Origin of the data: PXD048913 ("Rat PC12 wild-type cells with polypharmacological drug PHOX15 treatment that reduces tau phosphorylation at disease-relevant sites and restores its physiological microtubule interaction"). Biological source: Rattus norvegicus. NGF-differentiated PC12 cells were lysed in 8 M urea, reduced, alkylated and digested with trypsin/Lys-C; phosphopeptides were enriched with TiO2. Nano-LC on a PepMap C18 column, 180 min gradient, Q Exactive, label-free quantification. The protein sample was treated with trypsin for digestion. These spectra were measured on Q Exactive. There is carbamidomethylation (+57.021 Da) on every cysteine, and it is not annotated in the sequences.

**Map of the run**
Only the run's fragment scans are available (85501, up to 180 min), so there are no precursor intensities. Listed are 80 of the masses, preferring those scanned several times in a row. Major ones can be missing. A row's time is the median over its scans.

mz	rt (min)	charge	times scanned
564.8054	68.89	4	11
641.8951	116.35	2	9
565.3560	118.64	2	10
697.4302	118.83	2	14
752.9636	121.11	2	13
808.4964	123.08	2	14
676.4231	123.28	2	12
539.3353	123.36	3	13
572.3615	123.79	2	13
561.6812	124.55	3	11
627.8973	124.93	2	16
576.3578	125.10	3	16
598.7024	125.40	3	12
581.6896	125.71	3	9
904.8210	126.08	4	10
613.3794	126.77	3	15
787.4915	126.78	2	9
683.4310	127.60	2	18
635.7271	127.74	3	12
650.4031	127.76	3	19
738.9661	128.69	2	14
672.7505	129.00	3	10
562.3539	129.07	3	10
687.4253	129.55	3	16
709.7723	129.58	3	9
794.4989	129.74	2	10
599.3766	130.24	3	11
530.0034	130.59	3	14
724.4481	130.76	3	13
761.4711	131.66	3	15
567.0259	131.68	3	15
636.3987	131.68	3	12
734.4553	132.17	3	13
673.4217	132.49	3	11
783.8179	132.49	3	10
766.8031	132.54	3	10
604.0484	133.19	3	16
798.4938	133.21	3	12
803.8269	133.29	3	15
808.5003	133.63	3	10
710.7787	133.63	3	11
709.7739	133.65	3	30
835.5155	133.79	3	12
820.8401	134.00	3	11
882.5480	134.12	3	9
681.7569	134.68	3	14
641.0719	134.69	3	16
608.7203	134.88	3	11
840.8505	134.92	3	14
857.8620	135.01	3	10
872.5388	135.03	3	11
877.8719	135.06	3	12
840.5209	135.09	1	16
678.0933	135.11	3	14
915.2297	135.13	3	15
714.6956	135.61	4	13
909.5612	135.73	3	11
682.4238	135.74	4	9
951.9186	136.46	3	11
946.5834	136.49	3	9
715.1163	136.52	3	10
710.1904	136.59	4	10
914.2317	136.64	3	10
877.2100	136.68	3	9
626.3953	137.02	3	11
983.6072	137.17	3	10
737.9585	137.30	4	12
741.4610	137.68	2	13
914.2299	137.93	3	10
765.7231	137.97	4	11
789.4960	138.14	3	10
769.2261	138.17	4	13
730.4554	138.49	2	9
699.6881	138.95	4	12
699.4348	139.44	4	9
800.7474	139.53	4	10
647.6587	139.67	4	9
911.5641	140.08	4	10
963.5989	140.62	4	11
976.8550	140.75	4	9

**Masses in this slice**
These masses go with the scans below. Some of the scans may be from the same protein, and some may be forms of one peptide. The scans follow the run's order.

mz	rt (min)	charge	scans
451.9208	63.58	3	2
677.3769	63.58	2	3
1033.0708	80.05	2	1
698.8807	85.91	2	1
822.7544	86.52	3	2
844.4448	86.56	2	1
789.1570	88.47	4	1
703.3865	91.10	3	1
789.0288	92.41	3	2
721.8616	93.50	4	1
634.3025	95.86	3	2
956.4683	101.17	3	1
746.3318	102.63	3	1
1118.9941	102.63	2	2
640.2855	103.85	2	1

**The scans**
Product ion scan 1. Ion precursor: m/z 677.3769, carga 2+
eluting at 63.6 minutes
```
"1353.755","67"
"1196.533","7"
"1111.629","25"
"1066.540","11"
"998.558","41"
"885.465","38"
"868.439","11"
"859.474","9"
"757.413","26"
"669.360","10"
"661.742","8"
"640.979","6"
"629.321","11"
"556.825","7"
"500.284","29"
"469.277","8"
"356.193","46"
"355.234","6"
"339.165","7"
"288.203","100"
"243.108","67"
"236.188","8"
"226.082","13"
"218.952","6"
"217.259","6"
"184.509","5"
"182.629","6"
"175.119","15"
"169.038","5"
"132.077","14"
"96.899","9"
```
Assigned peaks: y1 = 175.119 | y2 = 288.203 | y4 = 500.284 | y5 = 629.321 | y6 = 757.413 | y7 = 885.465 | y8 = 998.558 | y9 = 1111.629 | b2 = 243.108 | b3 = 356.193 | b4 = 469.277 | b9 = 1066.540 | y7-NH3 = 868.439 | b2-NH3 = 226.082 | b3-NH3 = 339.165 | internal-QLL = 355.234
Top candidate: NQLLQKEPDLR, 99%

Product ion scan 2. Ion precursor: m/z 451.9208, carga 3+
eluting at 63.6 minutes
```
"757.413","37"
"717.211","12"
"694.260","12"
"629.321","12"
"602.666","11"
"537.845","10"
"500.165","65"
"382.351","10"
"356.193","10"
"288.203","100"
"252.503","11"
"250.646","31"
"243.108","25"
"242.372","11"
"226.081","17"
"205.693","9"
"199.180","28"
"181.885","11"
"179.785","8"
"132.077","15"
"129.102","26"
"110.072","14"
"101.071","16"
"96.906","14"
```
The same neutral mass as scan 1, in a different charge state and at about the same time. Recurring here: that scan's b2, b3, y2, y5 and y6.
Assigned peaks: y2 = 288.203 | y4++ = 250.646 | y5 = 629.321 | y6 = 757.413 | b2 = 243.108 | b3 = 356.193 | b2-NH3 = 226.081 | imm. Q = 101.071
Top candidate: NQLLQKEPDLR, 99%

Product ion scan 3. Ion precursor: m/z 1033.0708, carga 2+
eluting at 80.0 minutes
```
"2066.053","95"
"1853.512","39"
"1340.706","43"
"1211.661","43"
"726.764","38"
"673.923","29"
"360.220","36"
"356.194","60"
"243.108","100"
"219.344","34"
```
Against scan 2, the neutral mass is about 711.39 Da heavier. Recurring here: that scan's b2 and b3. Shifted by that mass: that scan's y5 to 1340.706 (y11 here).
Assigned peaks: y10 = 1211.661 | y11 = 1340.706 | b2 = 243.108 | b3 = 356.194
Top candidate: NQLLQKEPDLRLENVQK, 90%

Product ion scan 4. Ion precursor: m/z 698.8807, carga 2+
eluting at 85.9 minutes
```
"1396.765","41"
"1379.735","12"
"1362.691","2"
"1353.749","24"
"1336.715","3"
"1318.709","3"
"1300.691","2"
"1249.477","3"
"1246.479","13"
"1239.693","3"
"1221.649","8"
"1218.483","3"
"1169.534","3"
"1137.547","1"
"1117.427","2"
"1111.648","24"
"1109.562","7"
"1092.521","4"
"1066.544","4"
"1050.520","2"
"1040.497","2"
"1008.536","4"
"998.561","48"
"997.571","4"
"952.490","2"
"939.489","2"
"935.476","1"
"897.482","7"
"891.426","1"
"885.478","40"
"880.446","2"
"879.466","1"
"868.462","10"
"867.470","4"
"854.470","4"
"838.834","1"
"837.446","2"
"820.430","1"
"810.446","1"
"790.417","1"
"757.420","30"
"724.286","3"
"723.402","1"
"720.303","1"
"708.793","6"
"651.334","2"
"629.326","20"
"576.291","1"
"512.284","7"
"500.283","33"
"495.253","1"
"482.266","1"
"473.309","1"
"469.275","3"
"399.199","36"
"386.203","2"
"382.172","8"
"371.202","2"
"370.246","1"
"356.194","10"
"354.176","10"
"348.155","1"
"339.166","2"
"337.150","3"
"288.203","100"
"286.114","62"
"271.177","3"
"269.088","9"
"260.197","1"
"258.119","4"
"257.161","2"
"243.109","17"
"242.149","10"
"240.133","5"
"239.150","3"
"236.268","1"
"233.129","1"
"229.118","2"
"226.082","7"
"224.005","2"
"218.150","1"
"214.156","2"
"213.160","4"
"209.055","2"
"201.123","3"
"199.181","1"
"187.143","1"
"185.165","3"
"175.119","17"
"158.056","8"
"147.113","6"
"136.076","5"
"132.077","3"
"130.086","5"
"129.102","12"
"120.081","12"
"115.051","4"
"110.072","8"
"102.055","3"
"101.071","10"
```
Against scan 2, the neutral mass is about 43.01 Da heavier. Recurring here: that scan's y2, y5 and y6. Shifted by that mass: scan 2's b2 to 286.114, b3 to 399.199.
Assigned peaks: y1 = 175.119 | y2 = 288.203 | y4 = 500.283 | y5 = 629.326 | y6 = 757.420 | y7 = 885.478 | y8 = 998.561 | y9 = 1111.648 | b1 = 158.056 | b2 = 286.114 | b3 = 399.199 | b4 = 512.284 | b7 = 897.482 | b9 = 1109.562 | y2-NH3 = 271.177 | y3-NH3 = 386.203 | y7-H2O = 867.470 | b2-NH3 = 269.088 | b3-NH3 = 382.172 | b4-NH3 = 495.253 | b7-H2O = 879.466 | b7-NH3 = 880.446 | a2 = 258.119 | a3 = 371.202 | internal-DL-CO = 201.123 | internal-QL-CO = 214.156 | internal-DL = 229.118 | internal-QL = 242.149 | internal-QK = 257.161 | internal-LQK = 370.246 | imm. Q = 101.071 | imm. E = 102.055
Top candidate: (carb)-NQLLQKEPDLR, 85%

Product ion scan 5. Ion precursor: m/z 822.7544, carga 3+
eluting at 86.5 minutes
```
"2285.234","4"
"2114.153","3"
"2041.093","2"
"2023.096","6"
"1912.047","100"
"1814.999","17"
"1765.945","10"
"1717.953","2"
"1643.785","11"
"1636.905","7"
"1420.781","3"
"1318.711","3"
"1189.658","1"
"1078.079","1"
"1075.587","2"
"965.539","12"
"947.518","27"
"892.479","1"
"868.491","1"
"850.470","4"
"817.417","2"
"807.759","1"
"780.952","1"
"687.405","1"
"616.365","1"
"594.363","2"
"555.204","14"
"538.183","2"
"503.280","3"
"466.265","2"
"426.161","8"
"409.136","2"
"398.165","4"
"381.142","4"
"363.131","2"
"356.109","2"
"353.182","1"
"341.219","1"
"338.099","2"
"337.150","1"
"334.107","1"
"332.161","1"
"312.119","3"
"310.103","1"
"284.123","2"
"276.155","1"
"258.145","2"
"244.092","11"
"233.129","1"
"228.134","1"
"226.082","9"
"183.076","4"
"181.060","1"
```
Assigned peaks: y2 = 276.155 | y4 = 503.280 | y5 = 616.365 | y6 = 687.405 | y7 = 850.470 | y8 = 947.518 | y10 = 1189.658 | y15 = 1717.953 | y16 = 1814.999 | y17 = 1912.047 | y18 = 2041.093 | y19++ = 1078.079 | b2 = 183.076 | b3 = 312.119 | b4 = 426.161 | b5 = 555.204 | y2-H2O = 258.145 | y18-H2O = 2023.096 | b4-NH3 = 409.136 | b5-NH3 = 538.183 | a3 = 284.123 | a4 = 398.165 | internal-EN-H2O = 226.082 | internal-LN = 228.134 | internal-EN = 244.092 | internal-PYA = 332.161 | internal-LNL = 341.219 | internal-PPSA = 353.182 | internal-PPSAL = 466.265 | internal-PPSALK = 594.363
Top candidate: (pyro)-QAENEPPSALKENKPYALNLEK, 99%

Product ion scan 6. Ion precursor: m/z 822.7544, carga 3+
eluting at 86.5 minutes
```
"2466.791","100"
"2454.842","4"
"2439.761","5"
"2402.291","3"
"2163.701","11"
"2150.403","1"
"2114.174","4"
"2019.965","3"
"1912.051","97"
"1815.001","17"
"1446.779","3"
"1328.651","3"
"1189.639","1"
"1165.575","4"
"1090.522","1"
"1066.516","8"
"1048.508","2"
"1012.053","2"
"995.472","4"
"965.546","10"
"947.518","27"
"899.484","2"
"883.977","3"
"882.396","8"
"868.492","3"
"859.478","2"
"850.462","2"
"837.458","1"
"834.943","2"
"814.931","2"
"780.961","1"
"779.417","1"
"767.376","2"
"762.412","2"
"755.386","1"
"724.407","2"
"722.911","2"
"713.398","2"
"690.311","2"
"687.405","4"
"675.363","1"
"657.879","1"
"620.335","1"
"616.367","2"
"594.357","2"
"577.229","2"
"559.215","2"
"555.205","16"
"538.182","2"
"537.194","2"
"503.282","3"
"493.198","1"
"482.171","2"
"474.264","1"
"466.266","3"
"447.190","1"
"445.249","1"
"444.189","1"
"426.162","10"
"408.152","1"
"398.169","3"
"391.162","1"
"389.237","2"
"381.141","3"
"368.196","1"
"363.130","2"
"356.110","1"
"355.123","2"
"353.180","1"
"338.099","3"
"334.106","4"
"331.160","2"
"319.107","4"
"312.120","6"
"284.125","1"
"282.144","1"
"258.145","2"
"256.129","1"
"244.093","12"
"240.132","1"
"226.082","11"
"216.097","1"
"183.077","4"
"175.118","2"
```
The same precursor as scan 5 and at about the same time. Recurring here: scan 5's b5, y4, y5, y6, y7, y8, y16 and y17.
Assigned peaks: y3 = 389.237 | y4 = 503.282 | y5 = 616.367 | y6 = 687.405 | y7 = 850.462 | y8 = 947.518 | y8++ = 474.264 | y15++ = 859.478 | y16 = 1815.001 | y17 = 1912.051 | b2 = 183.077 | b3 = 312.120 | b4 = 426.162 | b5 = 555.205 | y2-H2O = 258.145 | y16-NH3++ = 899.484 | y18-H2O++ = 1012.053 | b4-H2O = 408.152 | b5-H2O = 537.194 | b5-NH3 = 538.182 | a3 = 284.125 | a4 = 398.169 | internal-EN-CO = 216.097 | internal-EN-H2O = 226.082 | internal-EN = 244.093 | internal-PSA = 256.129 | internal-PPS = 282.144 | internal-PPSA = 353.180 | internal-PPSAL = 466.266 | internal-PPSALK = 594.357
Top candidate: (pyro)-QAENEPPSALKENKPYALNLEK, 99%

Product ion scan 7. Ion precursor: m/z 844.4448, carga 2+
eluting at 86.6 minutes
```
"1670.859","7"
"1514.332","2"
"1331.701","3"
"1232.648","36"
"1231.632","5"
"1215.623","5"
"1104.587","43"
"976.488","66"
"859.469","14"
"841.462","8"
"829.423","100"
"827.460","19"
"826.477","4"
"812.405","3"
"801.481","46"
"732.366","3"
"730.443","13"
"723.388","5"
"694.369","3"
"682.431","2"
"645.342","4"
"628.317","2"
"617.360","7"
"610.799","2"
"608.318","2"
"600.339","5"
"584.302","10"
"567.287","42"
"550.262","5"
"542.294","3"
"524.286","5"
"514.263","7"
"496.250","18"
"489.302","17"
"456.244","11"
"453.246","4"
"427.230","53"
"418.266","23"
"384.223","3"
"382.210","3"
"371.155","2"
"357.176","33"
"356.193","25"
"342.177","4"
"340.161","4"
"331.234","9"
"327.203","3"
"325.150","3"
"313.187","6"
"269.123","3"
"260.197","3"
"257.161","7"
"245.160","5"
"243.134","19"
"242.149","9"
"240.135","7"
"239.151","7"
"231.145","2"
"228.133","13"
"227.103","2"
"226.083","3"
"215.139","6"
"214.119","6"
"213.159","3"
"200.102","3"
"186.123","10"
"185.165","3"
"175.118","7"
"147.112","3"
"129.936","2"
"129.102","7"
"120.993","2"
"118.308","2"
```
Assigned peaks: y1 = 175.118 | y5 = 645.342 | y6 = 732.366 | y7 = 829.423 | y8 = 976.488 | y9 = 1104.587 | y10 = 1232.648 | y11 = 1331.701 | y12++ = 723.388 | b2 = 243.134 | b3 = 357.176 | b4 = 456.244 | b5 = 584.302 | b7 = 859.469 | y5-NH3 = 628.317 | y7-NH3 = 812.405 | y10-NH3 = 1215.623 | y10-NH3++ = 608.318 | b5-NH3 = 567.287 | b7-H2O = 841.462 | a2 = 215.139 | internal-NV-CO = 186.123 | internal-NV = 214.119 | internal-PE = 227.103 | internal-VQ = 228.133 | internal-QK = 257.161 | internal-NVQ = 342.177
Top candidate: LENVQKFPSPEMIR, 99%

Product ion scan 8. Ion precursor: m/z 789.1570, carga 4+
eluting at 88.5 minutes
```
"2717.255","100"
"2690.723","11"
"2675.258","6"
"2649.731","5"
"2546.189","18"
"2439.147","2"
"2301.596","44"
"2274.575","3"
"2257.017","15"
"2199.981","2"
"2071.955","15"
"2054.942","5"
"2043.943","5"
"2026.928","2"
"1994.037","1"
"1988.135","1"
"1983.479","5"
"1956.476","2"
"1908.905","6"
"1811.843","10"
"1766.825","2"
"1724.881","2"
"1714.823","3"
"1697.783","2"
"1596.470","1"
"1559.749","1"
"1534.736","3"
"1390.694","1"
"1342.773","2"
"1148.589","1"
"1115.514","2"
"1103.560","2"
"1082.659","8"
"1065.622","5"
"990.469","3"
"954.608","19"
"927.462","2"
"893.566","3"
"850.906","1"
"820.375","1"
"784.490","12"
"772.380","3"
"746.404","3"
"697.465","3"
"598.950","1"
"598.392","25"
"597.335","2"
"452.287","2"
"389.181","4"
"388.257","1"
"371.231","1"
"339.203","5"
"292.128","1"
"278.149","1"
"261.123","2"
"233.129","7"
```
Assigned peaks: y3 = 388.257 | y5 = 598.392 | y6 = 697.465 | y7 = 784.490 | y9 = 954.608 | y10 = 1082.659 | y12 = 1342.773 | b5 = 597.335 | b9 = 1148.589 | b13 = 1534.736 | b14 = 1697.783 | b15 = 1811.843 | b16 = 1908.905 | b17 = 2071.955 | b18 = 2199.981 | b19 = 2257.017 | y3-NH3 = 371.231 | y10-NH3 = 1065.622 | b17-NH3 = 2054.942 | b21-H2O = 2439.147 | internal-PLQ = 339.203 | internal-PYQ = 389.181 | internal-PLQL = 452.287
Top candidate: LRQQAHREESSPDYNPYQGISVPLQLK, 99%

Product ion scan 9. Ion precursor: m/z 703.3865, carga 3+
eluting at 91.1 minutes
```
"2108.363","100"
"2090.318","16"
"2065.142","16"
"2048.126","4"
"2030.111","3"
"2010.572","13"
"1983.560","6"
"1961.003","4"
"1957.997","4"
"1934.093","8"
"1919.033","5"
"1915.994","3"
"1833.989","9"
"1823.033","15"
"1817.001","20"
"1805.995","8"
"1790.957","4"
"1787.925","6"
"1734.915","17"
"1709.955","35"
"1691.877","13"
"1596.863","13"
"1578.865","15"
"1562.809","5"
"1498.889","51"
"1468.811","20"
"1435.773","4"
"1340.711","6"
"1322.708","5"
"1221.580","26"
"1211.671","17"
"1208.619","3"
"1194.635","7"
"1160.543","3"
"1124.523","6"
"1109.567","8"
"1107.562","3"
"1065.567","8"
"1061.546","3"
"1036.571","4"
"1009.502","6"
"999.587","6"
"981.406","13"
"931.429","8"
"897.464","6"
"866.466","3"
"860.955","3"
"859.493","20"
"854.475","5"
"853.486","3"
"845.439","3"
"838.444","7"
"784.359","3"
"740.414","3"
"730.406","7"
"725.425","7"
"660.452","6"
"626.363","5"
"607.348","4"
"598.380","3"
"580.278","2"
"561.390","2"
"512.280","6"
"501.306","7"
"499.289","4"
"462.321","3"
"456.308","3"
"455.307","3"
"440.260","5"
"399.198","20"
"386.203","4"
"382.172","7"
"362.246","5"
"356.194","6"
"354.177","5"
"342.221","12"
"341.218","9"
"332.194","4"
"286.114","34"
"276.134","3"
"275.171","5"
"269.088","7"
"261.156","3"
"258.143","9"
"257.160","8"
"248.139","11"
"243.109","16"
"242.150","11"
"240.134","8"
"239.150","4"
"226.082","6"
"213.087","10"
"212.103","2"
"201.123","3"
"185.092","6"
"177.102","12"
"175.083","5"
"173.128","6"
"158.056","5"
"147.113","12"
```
Against scan 3, this peptide measures about 43.01 Da heavier. Recurring here: that scan's y10 and y11. Moved by the same mass: that scan's b2 to 286.114, b3 to 399.198.
Assigned peaks: y1 = 147.113 | y2 = 275.171 | y6 = 730.406 | y8 = 999.587 | y10 = 1211.671 | y11 = 1340.711 | y12 = 1468.811 | y13 = 1596.863 | y14 = 1709.955 | y15 = 1823.033 | b1 = 158.056 | b2 = 286.114 | b3 = 399.198 | b4 = 512.280 | b7 = 897.464 | b9 = 1109.567 | b14 = 1734.915 | b15 = 1833.989 | y2-H2O = 257.160 | y2-NH3 = 258.143 | y10-NH3 = 1194.635 | y11-H2O = 1322.708 | y13-H2O = 1578.865 | y15-NH3 = 1805.995 | y16-NH3 = 1934.093 | b2-NH3 = 269.088 | b3-NH3 = 382.172 | internal-QKE = 386.203 | internal-LQKE = 499.289
Top candidate: (carb)-NQLLQKEPDLRLENVQK, 90%

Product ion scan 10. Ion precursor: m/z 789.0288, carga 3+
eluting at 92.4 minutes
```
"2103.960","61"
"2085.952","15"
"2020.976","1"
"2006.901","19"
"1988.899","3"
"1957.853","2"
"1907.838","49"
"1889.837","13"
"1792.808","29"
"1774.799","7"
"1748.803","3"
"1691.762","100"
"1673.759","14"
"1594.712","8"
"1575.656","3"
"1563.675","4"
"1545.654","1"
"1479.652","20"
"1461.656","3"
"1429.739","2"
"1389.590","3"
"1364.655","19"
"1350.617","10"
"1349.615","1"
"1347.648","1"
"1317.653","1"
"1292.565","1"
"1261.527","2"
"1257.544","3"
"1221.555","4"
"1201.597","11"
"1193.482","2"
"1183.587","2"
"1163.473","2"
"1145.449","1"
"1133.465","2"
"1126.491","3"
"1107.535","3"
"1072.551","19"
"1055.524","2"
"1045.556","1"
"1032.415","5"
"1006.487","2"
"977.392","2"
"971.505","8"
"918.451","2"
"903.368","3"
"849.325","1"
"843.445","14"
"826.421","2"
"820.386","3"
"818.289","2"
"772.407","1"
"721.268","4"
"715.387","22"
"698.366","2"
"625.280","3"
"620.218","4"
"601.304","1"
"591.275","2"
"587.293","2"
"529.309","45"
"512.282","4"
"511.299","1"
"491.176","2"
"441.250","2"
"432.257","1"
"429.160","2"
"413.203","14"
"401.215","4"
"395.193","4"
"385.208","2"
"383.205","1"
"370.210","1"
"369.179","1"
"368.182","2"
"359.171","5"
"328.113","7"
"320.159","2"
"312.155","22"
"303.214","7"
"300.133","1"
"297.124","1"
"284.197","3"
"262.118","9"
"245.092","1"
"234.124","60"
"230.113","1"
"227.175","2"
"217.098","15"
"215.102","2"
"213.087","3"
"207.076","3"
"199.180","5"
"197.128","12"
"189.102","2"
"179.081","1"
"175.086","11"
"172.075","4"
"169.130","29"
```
Assigned peaks: y2 = 303.214 | y3 = 432.257 | y4 = 529.309 | y5 = 715.387 | y6 = 843.445 | y7 = 971.505 | y8 = 1072.551 | y9 = 1201.597 | y9++ = 601.304 | y10 = 1364.655 | y12 = 1594.712 | y13 = 1691.762 | y14 = 1792.808 | y15 = 1907.838 | y16 = 2006.901 | y17 = 2103.960 | b2 = 262.118 | b3 = 359.171 | y4-H2O = 511.299 | y4-NH3 = 512.282 | y5-NH3 = 698.366 | y6-NH3 = 826.421 | y8-NH3 = 1055.524 | y9-H2O = 1183.587 | y13-H2O = 1673.759 | y14-H2O = 1774.799 | y15-H2O = 1889.837 | y16-H2O = 1988.899 | y17-H2O = 2085.952 | b2-NH3 = 245.092 | a2 = 234.124 | internal-PV = 197.128 | internal-PD = 213.087 | internal-VD = 215.102 | internal-TQ = 230.113 | internal-PVD = 312.155 | internal-PDD = 328.113 | internal-PER = 383.205 | internal-PVDT = 413.203 | internal-DTPD = 429.160 | internal-PDDY = 491.176 | internal-PDDYE = 620.218 | internal-PVDTPD = 625.280 | internal-PDDYET = 721.268
Top candidate: NFPVDTPDDYETQQWPERK, 99%
Further peaks fit a co-eluting peptide: ILGADTSVDLEETGR (2+), giving b2 = 227.175 | b3 = 284.197 | y5 = 591.275 | y8 = 918.451 | y11 = 1221.555 | y13 = 1349.615

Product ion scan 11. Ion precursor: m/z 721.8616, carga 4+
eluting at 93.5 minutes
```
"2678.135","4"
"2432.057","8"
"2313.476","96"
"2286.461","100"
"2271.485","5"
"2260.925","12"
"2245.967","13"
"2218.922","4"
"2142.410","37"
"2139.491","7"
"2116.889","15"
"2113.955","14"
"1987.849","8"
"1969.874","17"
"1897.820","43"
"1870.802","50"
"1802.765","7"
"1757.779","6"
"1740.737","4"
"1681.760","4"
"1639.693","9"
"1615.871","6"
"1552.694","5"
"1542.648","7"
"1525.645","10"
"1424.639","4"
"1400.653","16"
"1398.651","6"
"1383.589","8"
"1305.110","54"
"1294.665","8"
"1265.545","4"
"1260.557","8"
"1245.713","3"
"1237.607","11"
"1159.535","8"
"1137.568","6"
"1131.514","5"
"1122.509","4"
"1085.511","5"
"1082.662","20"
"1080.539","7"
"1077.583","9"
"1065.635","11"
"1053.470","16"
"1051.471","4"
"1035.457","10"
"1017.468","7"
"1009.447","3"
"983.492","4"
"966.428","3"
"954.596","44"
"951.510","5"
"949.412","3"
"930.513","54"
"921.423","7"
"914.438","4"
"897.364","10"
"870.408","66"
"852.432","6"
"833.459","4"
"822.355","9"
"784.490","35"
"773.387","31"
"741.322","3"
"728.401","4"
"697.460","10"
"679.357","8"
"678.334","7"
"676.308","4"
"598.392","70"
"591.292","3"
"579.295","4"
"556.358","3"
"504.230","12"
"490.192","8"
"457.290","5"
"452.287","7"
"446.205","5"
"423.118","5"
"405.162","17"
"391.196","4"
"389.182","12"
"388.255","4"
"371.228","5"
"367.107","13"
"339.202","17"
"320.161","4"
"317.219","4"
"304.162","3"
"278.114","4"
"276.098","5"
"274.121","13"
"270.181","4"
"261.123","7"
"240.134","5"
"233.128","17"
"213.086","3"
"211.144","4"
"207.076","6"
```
Compared with scan 8, the neutral mass is about 269.18 Da lighter. Recurring here: scan 8's y3, y5, y6, y7, y9 and y10. Shifted by that mass: scan 8's b13 to 1265.545 (b11 here), b15 to 1542.648 (b13 here), b16 to 1639.693 (b14 here), b17 to 1802.765 (b15 here), b19 to 1987.849 (b17 here).
Assigned peaks: y3 = 388.255 | y5 = 598.392 | y6 = 697.460 | y7 = 784.490 | y9 = 954.596 | y10 = 1082.662 | y11 = 1245.713 | b8 = 966.428 | b9 = 1053.470 | b11 = 1265.545 | b13 = 1542.648 | b14 = 1639.693 | b15 = 1802.765 | b17 = 1987.849 | y3-NH3 = 371.228 | y10-NH3 = 1065.635 | b8-NH3 = 949.412 | b9-H2O = 1035.457 | b13-NH3 = 1525.645 | internal-PLQ = 339.202 | internal-PYQ = 389.182 | internal-PYQG = 446.205 | internal-PLQL = 452.287 | internal-PDYN = 490.192
Top candidate: QQAHREESSPDYNPYQGISVPLQLK, 99%
Further peaks fit a co-eluting peptide: GKTPVDSNDLGPLPPGWEER (3+), giving y2 = 304.162 | y5 = 676.308 | y7 = 870.408 | y8 = 983.492 | y9 = 1080.539 | y10 = 1137.568 | b13 = 1294.665

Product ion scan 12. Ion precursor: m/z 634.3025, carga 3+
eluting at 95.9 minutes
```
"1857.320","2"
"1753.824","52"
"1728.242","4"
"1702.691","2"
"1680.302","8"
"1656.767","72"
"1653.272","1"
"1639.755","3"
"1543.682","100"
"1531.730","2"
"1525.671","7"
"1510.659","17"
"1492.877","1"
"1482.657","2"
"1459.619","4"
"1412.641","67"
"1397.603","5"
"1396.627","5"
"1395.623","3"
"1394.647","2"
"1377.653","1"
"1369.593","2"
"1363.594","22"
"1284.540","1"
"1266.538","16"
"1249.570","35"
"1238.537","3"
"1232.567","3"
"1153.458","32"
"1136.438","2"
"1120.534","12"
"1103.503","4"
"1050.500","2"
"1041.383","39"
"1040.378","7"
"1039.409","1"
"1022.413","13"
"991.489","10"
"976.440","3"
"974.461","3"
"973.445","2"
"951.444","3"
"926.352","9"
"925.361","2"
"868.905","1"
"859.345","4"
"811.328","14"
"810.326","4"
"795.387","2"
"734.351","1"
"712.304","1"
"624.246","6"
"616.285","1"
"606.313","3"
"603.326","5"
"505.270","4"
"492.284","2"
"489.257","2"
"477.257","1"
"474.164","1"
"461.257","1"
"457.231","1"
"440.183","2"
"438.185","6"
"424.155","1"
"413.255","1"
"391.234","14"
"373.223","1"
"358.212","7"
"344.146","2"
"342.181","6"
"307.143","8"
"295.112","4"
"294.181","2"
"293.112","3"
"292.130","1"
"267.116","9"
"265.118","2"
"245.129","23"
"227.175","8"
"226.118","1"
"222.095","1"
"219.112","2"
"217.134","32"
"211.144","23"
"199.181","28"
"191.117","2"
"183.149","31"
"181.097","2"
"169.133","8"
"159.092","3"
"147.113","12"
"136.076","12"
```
Assigned peaks: y1 = 147.113 | y2 = 294.181 | y3 = 391.234 | y4 = 505.270 | y8 = 991.489 | y9 = 1120.534 | y10 = 1249.570 | y11 = 1412.641 | y12 = 1543.682 | y13 = 1656.767 | y14 = 1753.824 | b2 = 245.129 | b3 = 358.212 | b4 = 489.257 | b11 = 1396.627 | b12 = 1510.659 | y3-H2O = 373.223 | y8-NH3 = 974.461 | y9-NH3 = 1103.503 | y10-NH3 = 1232.567 | y10-H2O++ = 616.285 | y11-H2O = 1394.647 | y11-NH3 = 1395.623 | y12-H2O = 1525.671 | y13-NH3 = 1639.755 | a2 = 217.134 | a4 = 461.257 | a12 = 1482.657 | internal-PL-CO = 183.149 | internal-PL = 211.144 | internal-YE-CO = 265.118 | internal-MY-CO = 267.116 | internal-YE = 293.112 | internal-MY = 295.112 | internal-MYE = 424.155 | imm. Y = 136.076
Top candidate: FPLMYEENSRENPFK, 99%

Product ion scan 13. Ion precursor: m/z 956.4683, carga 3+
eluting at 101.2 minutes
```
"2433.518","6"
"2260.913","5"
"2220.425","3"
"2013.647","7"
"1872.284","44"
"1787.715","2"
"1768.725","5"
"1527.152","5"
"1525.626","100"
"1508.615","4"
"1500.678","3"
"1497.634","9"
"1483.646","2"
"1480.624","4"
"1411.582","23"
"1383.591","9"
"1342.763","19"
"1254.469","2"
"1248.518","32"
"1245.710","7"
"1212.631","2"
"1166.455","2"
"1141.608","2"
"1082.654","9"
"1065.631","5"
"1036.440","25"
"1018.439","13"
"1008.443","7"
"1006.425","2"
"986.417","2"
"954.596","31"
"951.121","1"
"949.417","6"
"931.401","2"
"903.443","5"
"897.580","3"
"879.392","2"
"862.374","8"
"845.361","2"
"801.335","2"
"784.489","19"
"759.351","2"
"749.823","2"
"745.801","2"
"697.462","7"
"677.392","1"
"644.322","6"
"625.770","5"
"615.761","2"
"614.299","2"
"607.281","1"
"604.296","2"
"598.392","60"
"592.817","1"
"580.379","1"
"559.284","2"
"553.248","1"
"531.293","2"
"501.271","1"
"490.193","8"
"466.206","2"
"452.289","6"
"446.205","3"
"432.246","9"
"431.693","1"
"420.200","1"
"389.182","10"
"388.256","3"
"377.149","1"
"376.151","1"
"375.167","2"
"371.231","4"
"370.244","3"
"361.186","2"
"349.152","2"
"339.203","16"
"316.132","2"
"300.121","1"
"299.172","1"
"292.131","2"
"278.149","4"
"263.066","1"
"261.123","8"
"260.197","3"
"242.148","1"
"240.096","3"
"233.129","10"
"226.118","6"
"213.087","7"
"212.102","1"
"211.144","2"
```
Relative to scan 11, this peptide measures about 17.03 Da lighter. Recurring here: scan 11's y3, y5, y6, y7, y9, y10 and y11. Shifted by that mass: scan 11's b9 to 1036.440, b11 to 1248.518, b13 to 1525.626.
Assigned peaks: y2 = 260.197 | y3 = 388.256 | y5 = 598.392 | y6 = 697.462 | y7 = 784.489 | y8 = 897.580 | y9 = 954.596 | y10 = 1082.654 | y11 = 1245.710 | y12 = 1342.763 | b2 = 240.096 | b5 = 604.296 | b7 = 862.374 | b7++ = 431.693 | b8 = 949.417 | b9 = 1036.440 | b11 = 1248.518 | b12 = 1411.582 | b13 = 1525.626 | y3-H2O = 370.244 | y3-NH3 = 371.231 | y10-NH3 = 1065.631 | b7-NH3 = 845.361 | b8-H2O = 931.401 | b8-H2O++ = 466.206 | b9-H2O = 1018.439 | b11-H2O++ = 615.761 | b13-NH3 = 1508.615 | b15-NH3 = 1768.725 | a2 = 212.102 | a9 = 1008.443 | a12 = 1383.591 | a13 = 1497.634 | internal-PL = 211.144 | internal-PD = 213.087 | internal-PY-CO = 233.129 | internal-LQ = 242.148 | internal-PY = 261.123 | internal-YQ = 292.131 | internal-QGI = 299.172 | internal-SPD = 300.121 | internal-PLQ = 339.203 | internal-YQG = 349.152 | internal-YNP = 375.167 | internal-PDY = 376.151 | internal-PYQ = 389.182 | internal-PYQG = 446.205 | internal-PLQL = 452.289 | internal-PDYN = 490.193 | internal-PYQGI = 559.284
Top candidate: (pyro)-QQAHREESSPDYNPYQGISVPLQLK, 99%

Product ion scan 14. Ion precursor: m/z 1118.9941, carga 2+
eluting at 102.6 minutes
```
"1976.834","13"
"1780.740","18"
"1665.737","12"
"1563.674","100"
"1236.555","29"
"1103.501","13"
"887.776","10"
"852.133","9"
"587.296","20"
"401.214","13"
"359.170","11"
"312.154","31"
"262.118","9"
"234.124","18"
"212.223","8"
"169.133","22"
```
Relative to scan 10, this peptide measures about 128.09 Da lighter. Shared peaks include that scan's b2 and b3. Shifted by that mass: scan 10's y4 to 401.214 (y3 here), y5 to 587.296 (y4 here), y10 to 1236.555 (y9 here), y13 to 1563.674 (y12 here).
Assigned peaks: y3 = 401.214 | y4 = 587.296 | y9 = 1236.555 | y12 = 1563.674 | b2 = 262.118 | b3 = 359.170 | a2 = 234.124 | internal-PVD = 312.154
Top candidate: NFPVDTPDDYETQQWPER, 90%

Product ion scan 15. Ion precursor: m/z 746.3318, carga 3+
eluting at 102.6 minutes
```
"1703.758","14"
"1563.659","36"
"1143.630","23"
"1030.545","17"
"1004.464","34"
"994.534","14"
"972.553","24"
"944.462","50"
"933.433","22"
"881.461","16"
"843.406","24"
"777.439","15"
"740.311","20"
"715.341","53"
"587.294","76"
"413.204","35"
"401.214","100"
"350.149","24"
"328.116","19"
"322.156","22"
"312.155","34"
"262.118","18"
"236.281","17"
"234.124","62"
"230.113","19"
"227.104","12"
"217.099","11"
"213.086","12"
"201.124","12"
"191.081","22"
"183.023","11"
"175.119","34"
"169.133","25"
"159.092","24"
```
Same neutral mass as scan 14, at another charge and at about the same time. Recurring here: scan 14's b2, y3, y4 and y12.
Assigned peaks: y1 = 175.119 | y3 = 401.214 | y4 = 587.294 | y5 = 715.341 | y6 = 843.406 | y7 = 944.462 | y12 = 1563.659 | b2 = 262.118 | y6-H2O++ = 413.204 | a2 = 234.124 | internal-PD = 213.086 | internal-PE = 227.104 | internal-TQ = 230.113 | internal-PVD = 312.155 | internal-PDD = 328.116 | imm. W = 159.092
Top candidate: NFPVDTPDDYETQQWPER, 90%

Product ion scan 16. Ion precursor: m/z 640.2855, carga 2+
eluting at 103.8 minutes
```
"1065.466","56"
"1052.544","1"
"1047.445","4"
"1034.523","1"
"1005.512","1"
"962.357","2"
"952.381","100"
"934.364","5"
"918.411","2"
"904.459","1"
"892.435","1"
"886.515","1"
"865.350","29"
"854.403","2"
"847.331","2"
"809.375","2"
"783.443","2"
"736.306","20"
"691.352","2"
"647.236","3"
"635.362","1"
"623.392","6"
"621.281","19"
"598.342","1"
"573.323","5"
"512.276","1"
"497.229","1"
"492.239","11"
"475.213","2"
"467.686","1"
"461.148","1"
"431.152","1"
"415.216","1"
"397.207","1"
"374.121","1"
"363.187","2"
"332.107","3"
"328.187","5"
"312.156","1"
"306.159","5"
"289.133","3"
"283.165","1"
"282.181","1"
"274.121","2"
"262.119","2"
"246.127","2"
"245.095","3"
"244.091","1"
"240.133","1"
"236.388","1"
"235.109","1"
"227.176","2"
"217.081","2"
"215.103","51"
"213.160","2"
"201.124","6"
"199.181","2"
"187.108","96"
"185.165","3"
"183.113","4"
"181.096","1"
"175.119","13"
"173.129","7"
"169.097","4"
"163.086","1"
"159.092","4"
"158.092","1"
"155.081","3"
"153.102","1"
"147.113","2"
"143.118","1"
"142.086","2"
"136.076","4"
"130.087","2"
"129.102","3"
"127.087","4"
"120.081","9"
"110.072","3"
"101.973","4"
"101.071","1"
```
Assigned peaks: y1 = 175.119 | y2 = 306.159 | y3 = 492.239 | y4 = 621.281 | y5 = 736.306 | y6 = 865.350 | y7 = 952.381 | y8 = 1065.466 | b2 = 215.103 | b3 = 328.187 | b4 = 415.216 | y1-NH3 = 158.092 | y2-NH3 = 289.133 | y3-NH3 = 475.213 | y7-H2O = 934.364 | y7-H2O++ = 467.686 | b4-H2O = 397.207 | a2 = 187.108 | internal-LS-CO = 173.129 | internal-LS-H2O = 183.113 | internal-VL-CO = 185.165 | internal-LS = 201.124 | internal-VL = 213.160 | internal-SE = 217.081 | internal-SED = 332.107 | internal-EDE = 374.121 | internal-SEDE = 461.148 | imm. W = 159.092
Top candidate: DVLSEDEWMR, 99%

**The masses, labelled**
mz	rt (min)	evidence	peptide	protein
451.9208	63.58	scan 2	NQLLQKEPDLR	Scg2
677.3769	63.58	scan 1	NQLLQKEPDLR	Scg2
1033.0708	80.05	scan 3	NQLLQKEPDLRLENVQK	Scg2
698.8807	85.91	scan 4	(carb)-NQLLQKEPDLR	Scg2
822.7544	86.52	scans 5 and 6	(pyro)-QAENEPPSALKENKPYALNLEK	Scg2
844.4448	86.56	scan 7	LENVQKFPSPEMIR	Scg2
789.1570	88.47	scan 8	LRQQAHREESSPDYNPYQGISVPLQLK	Scg2
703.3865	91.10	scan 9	(carb)-NQLLQKEPDLRLENVQK	Scg2
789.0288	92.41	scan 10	NFPVDTPDDYETQQWPERK	Scg2
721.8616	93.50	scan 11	QQAHREESSPDYNPYQGISVPLQLK	Scg2
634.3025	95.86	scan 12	FPLMYEENSRENPFK	Scg2
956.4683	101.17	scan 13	(pyro)-QQAHREESSPDYNPYQGISVPLQLK	Scg2
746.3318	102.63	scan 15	NFPVDTPDDYETQQWPER	Scg2
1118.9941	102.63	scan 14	NFPVDTPDDYETQQWPER	Scg2
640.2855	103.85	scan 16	DVLSEDEWMR	Scg2

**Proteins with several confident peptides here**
- Scans 1, 2, 3, 4, 5, 6, 7, 8, 9, 10, 11, 12, 13, 14, 15 and 16: 10 peptides of Secretogranin-2 (Scg2, P10362). These scans cover residues 33-57, 65-91, 105-114, 122-162 and 168-182 of its 619 residues.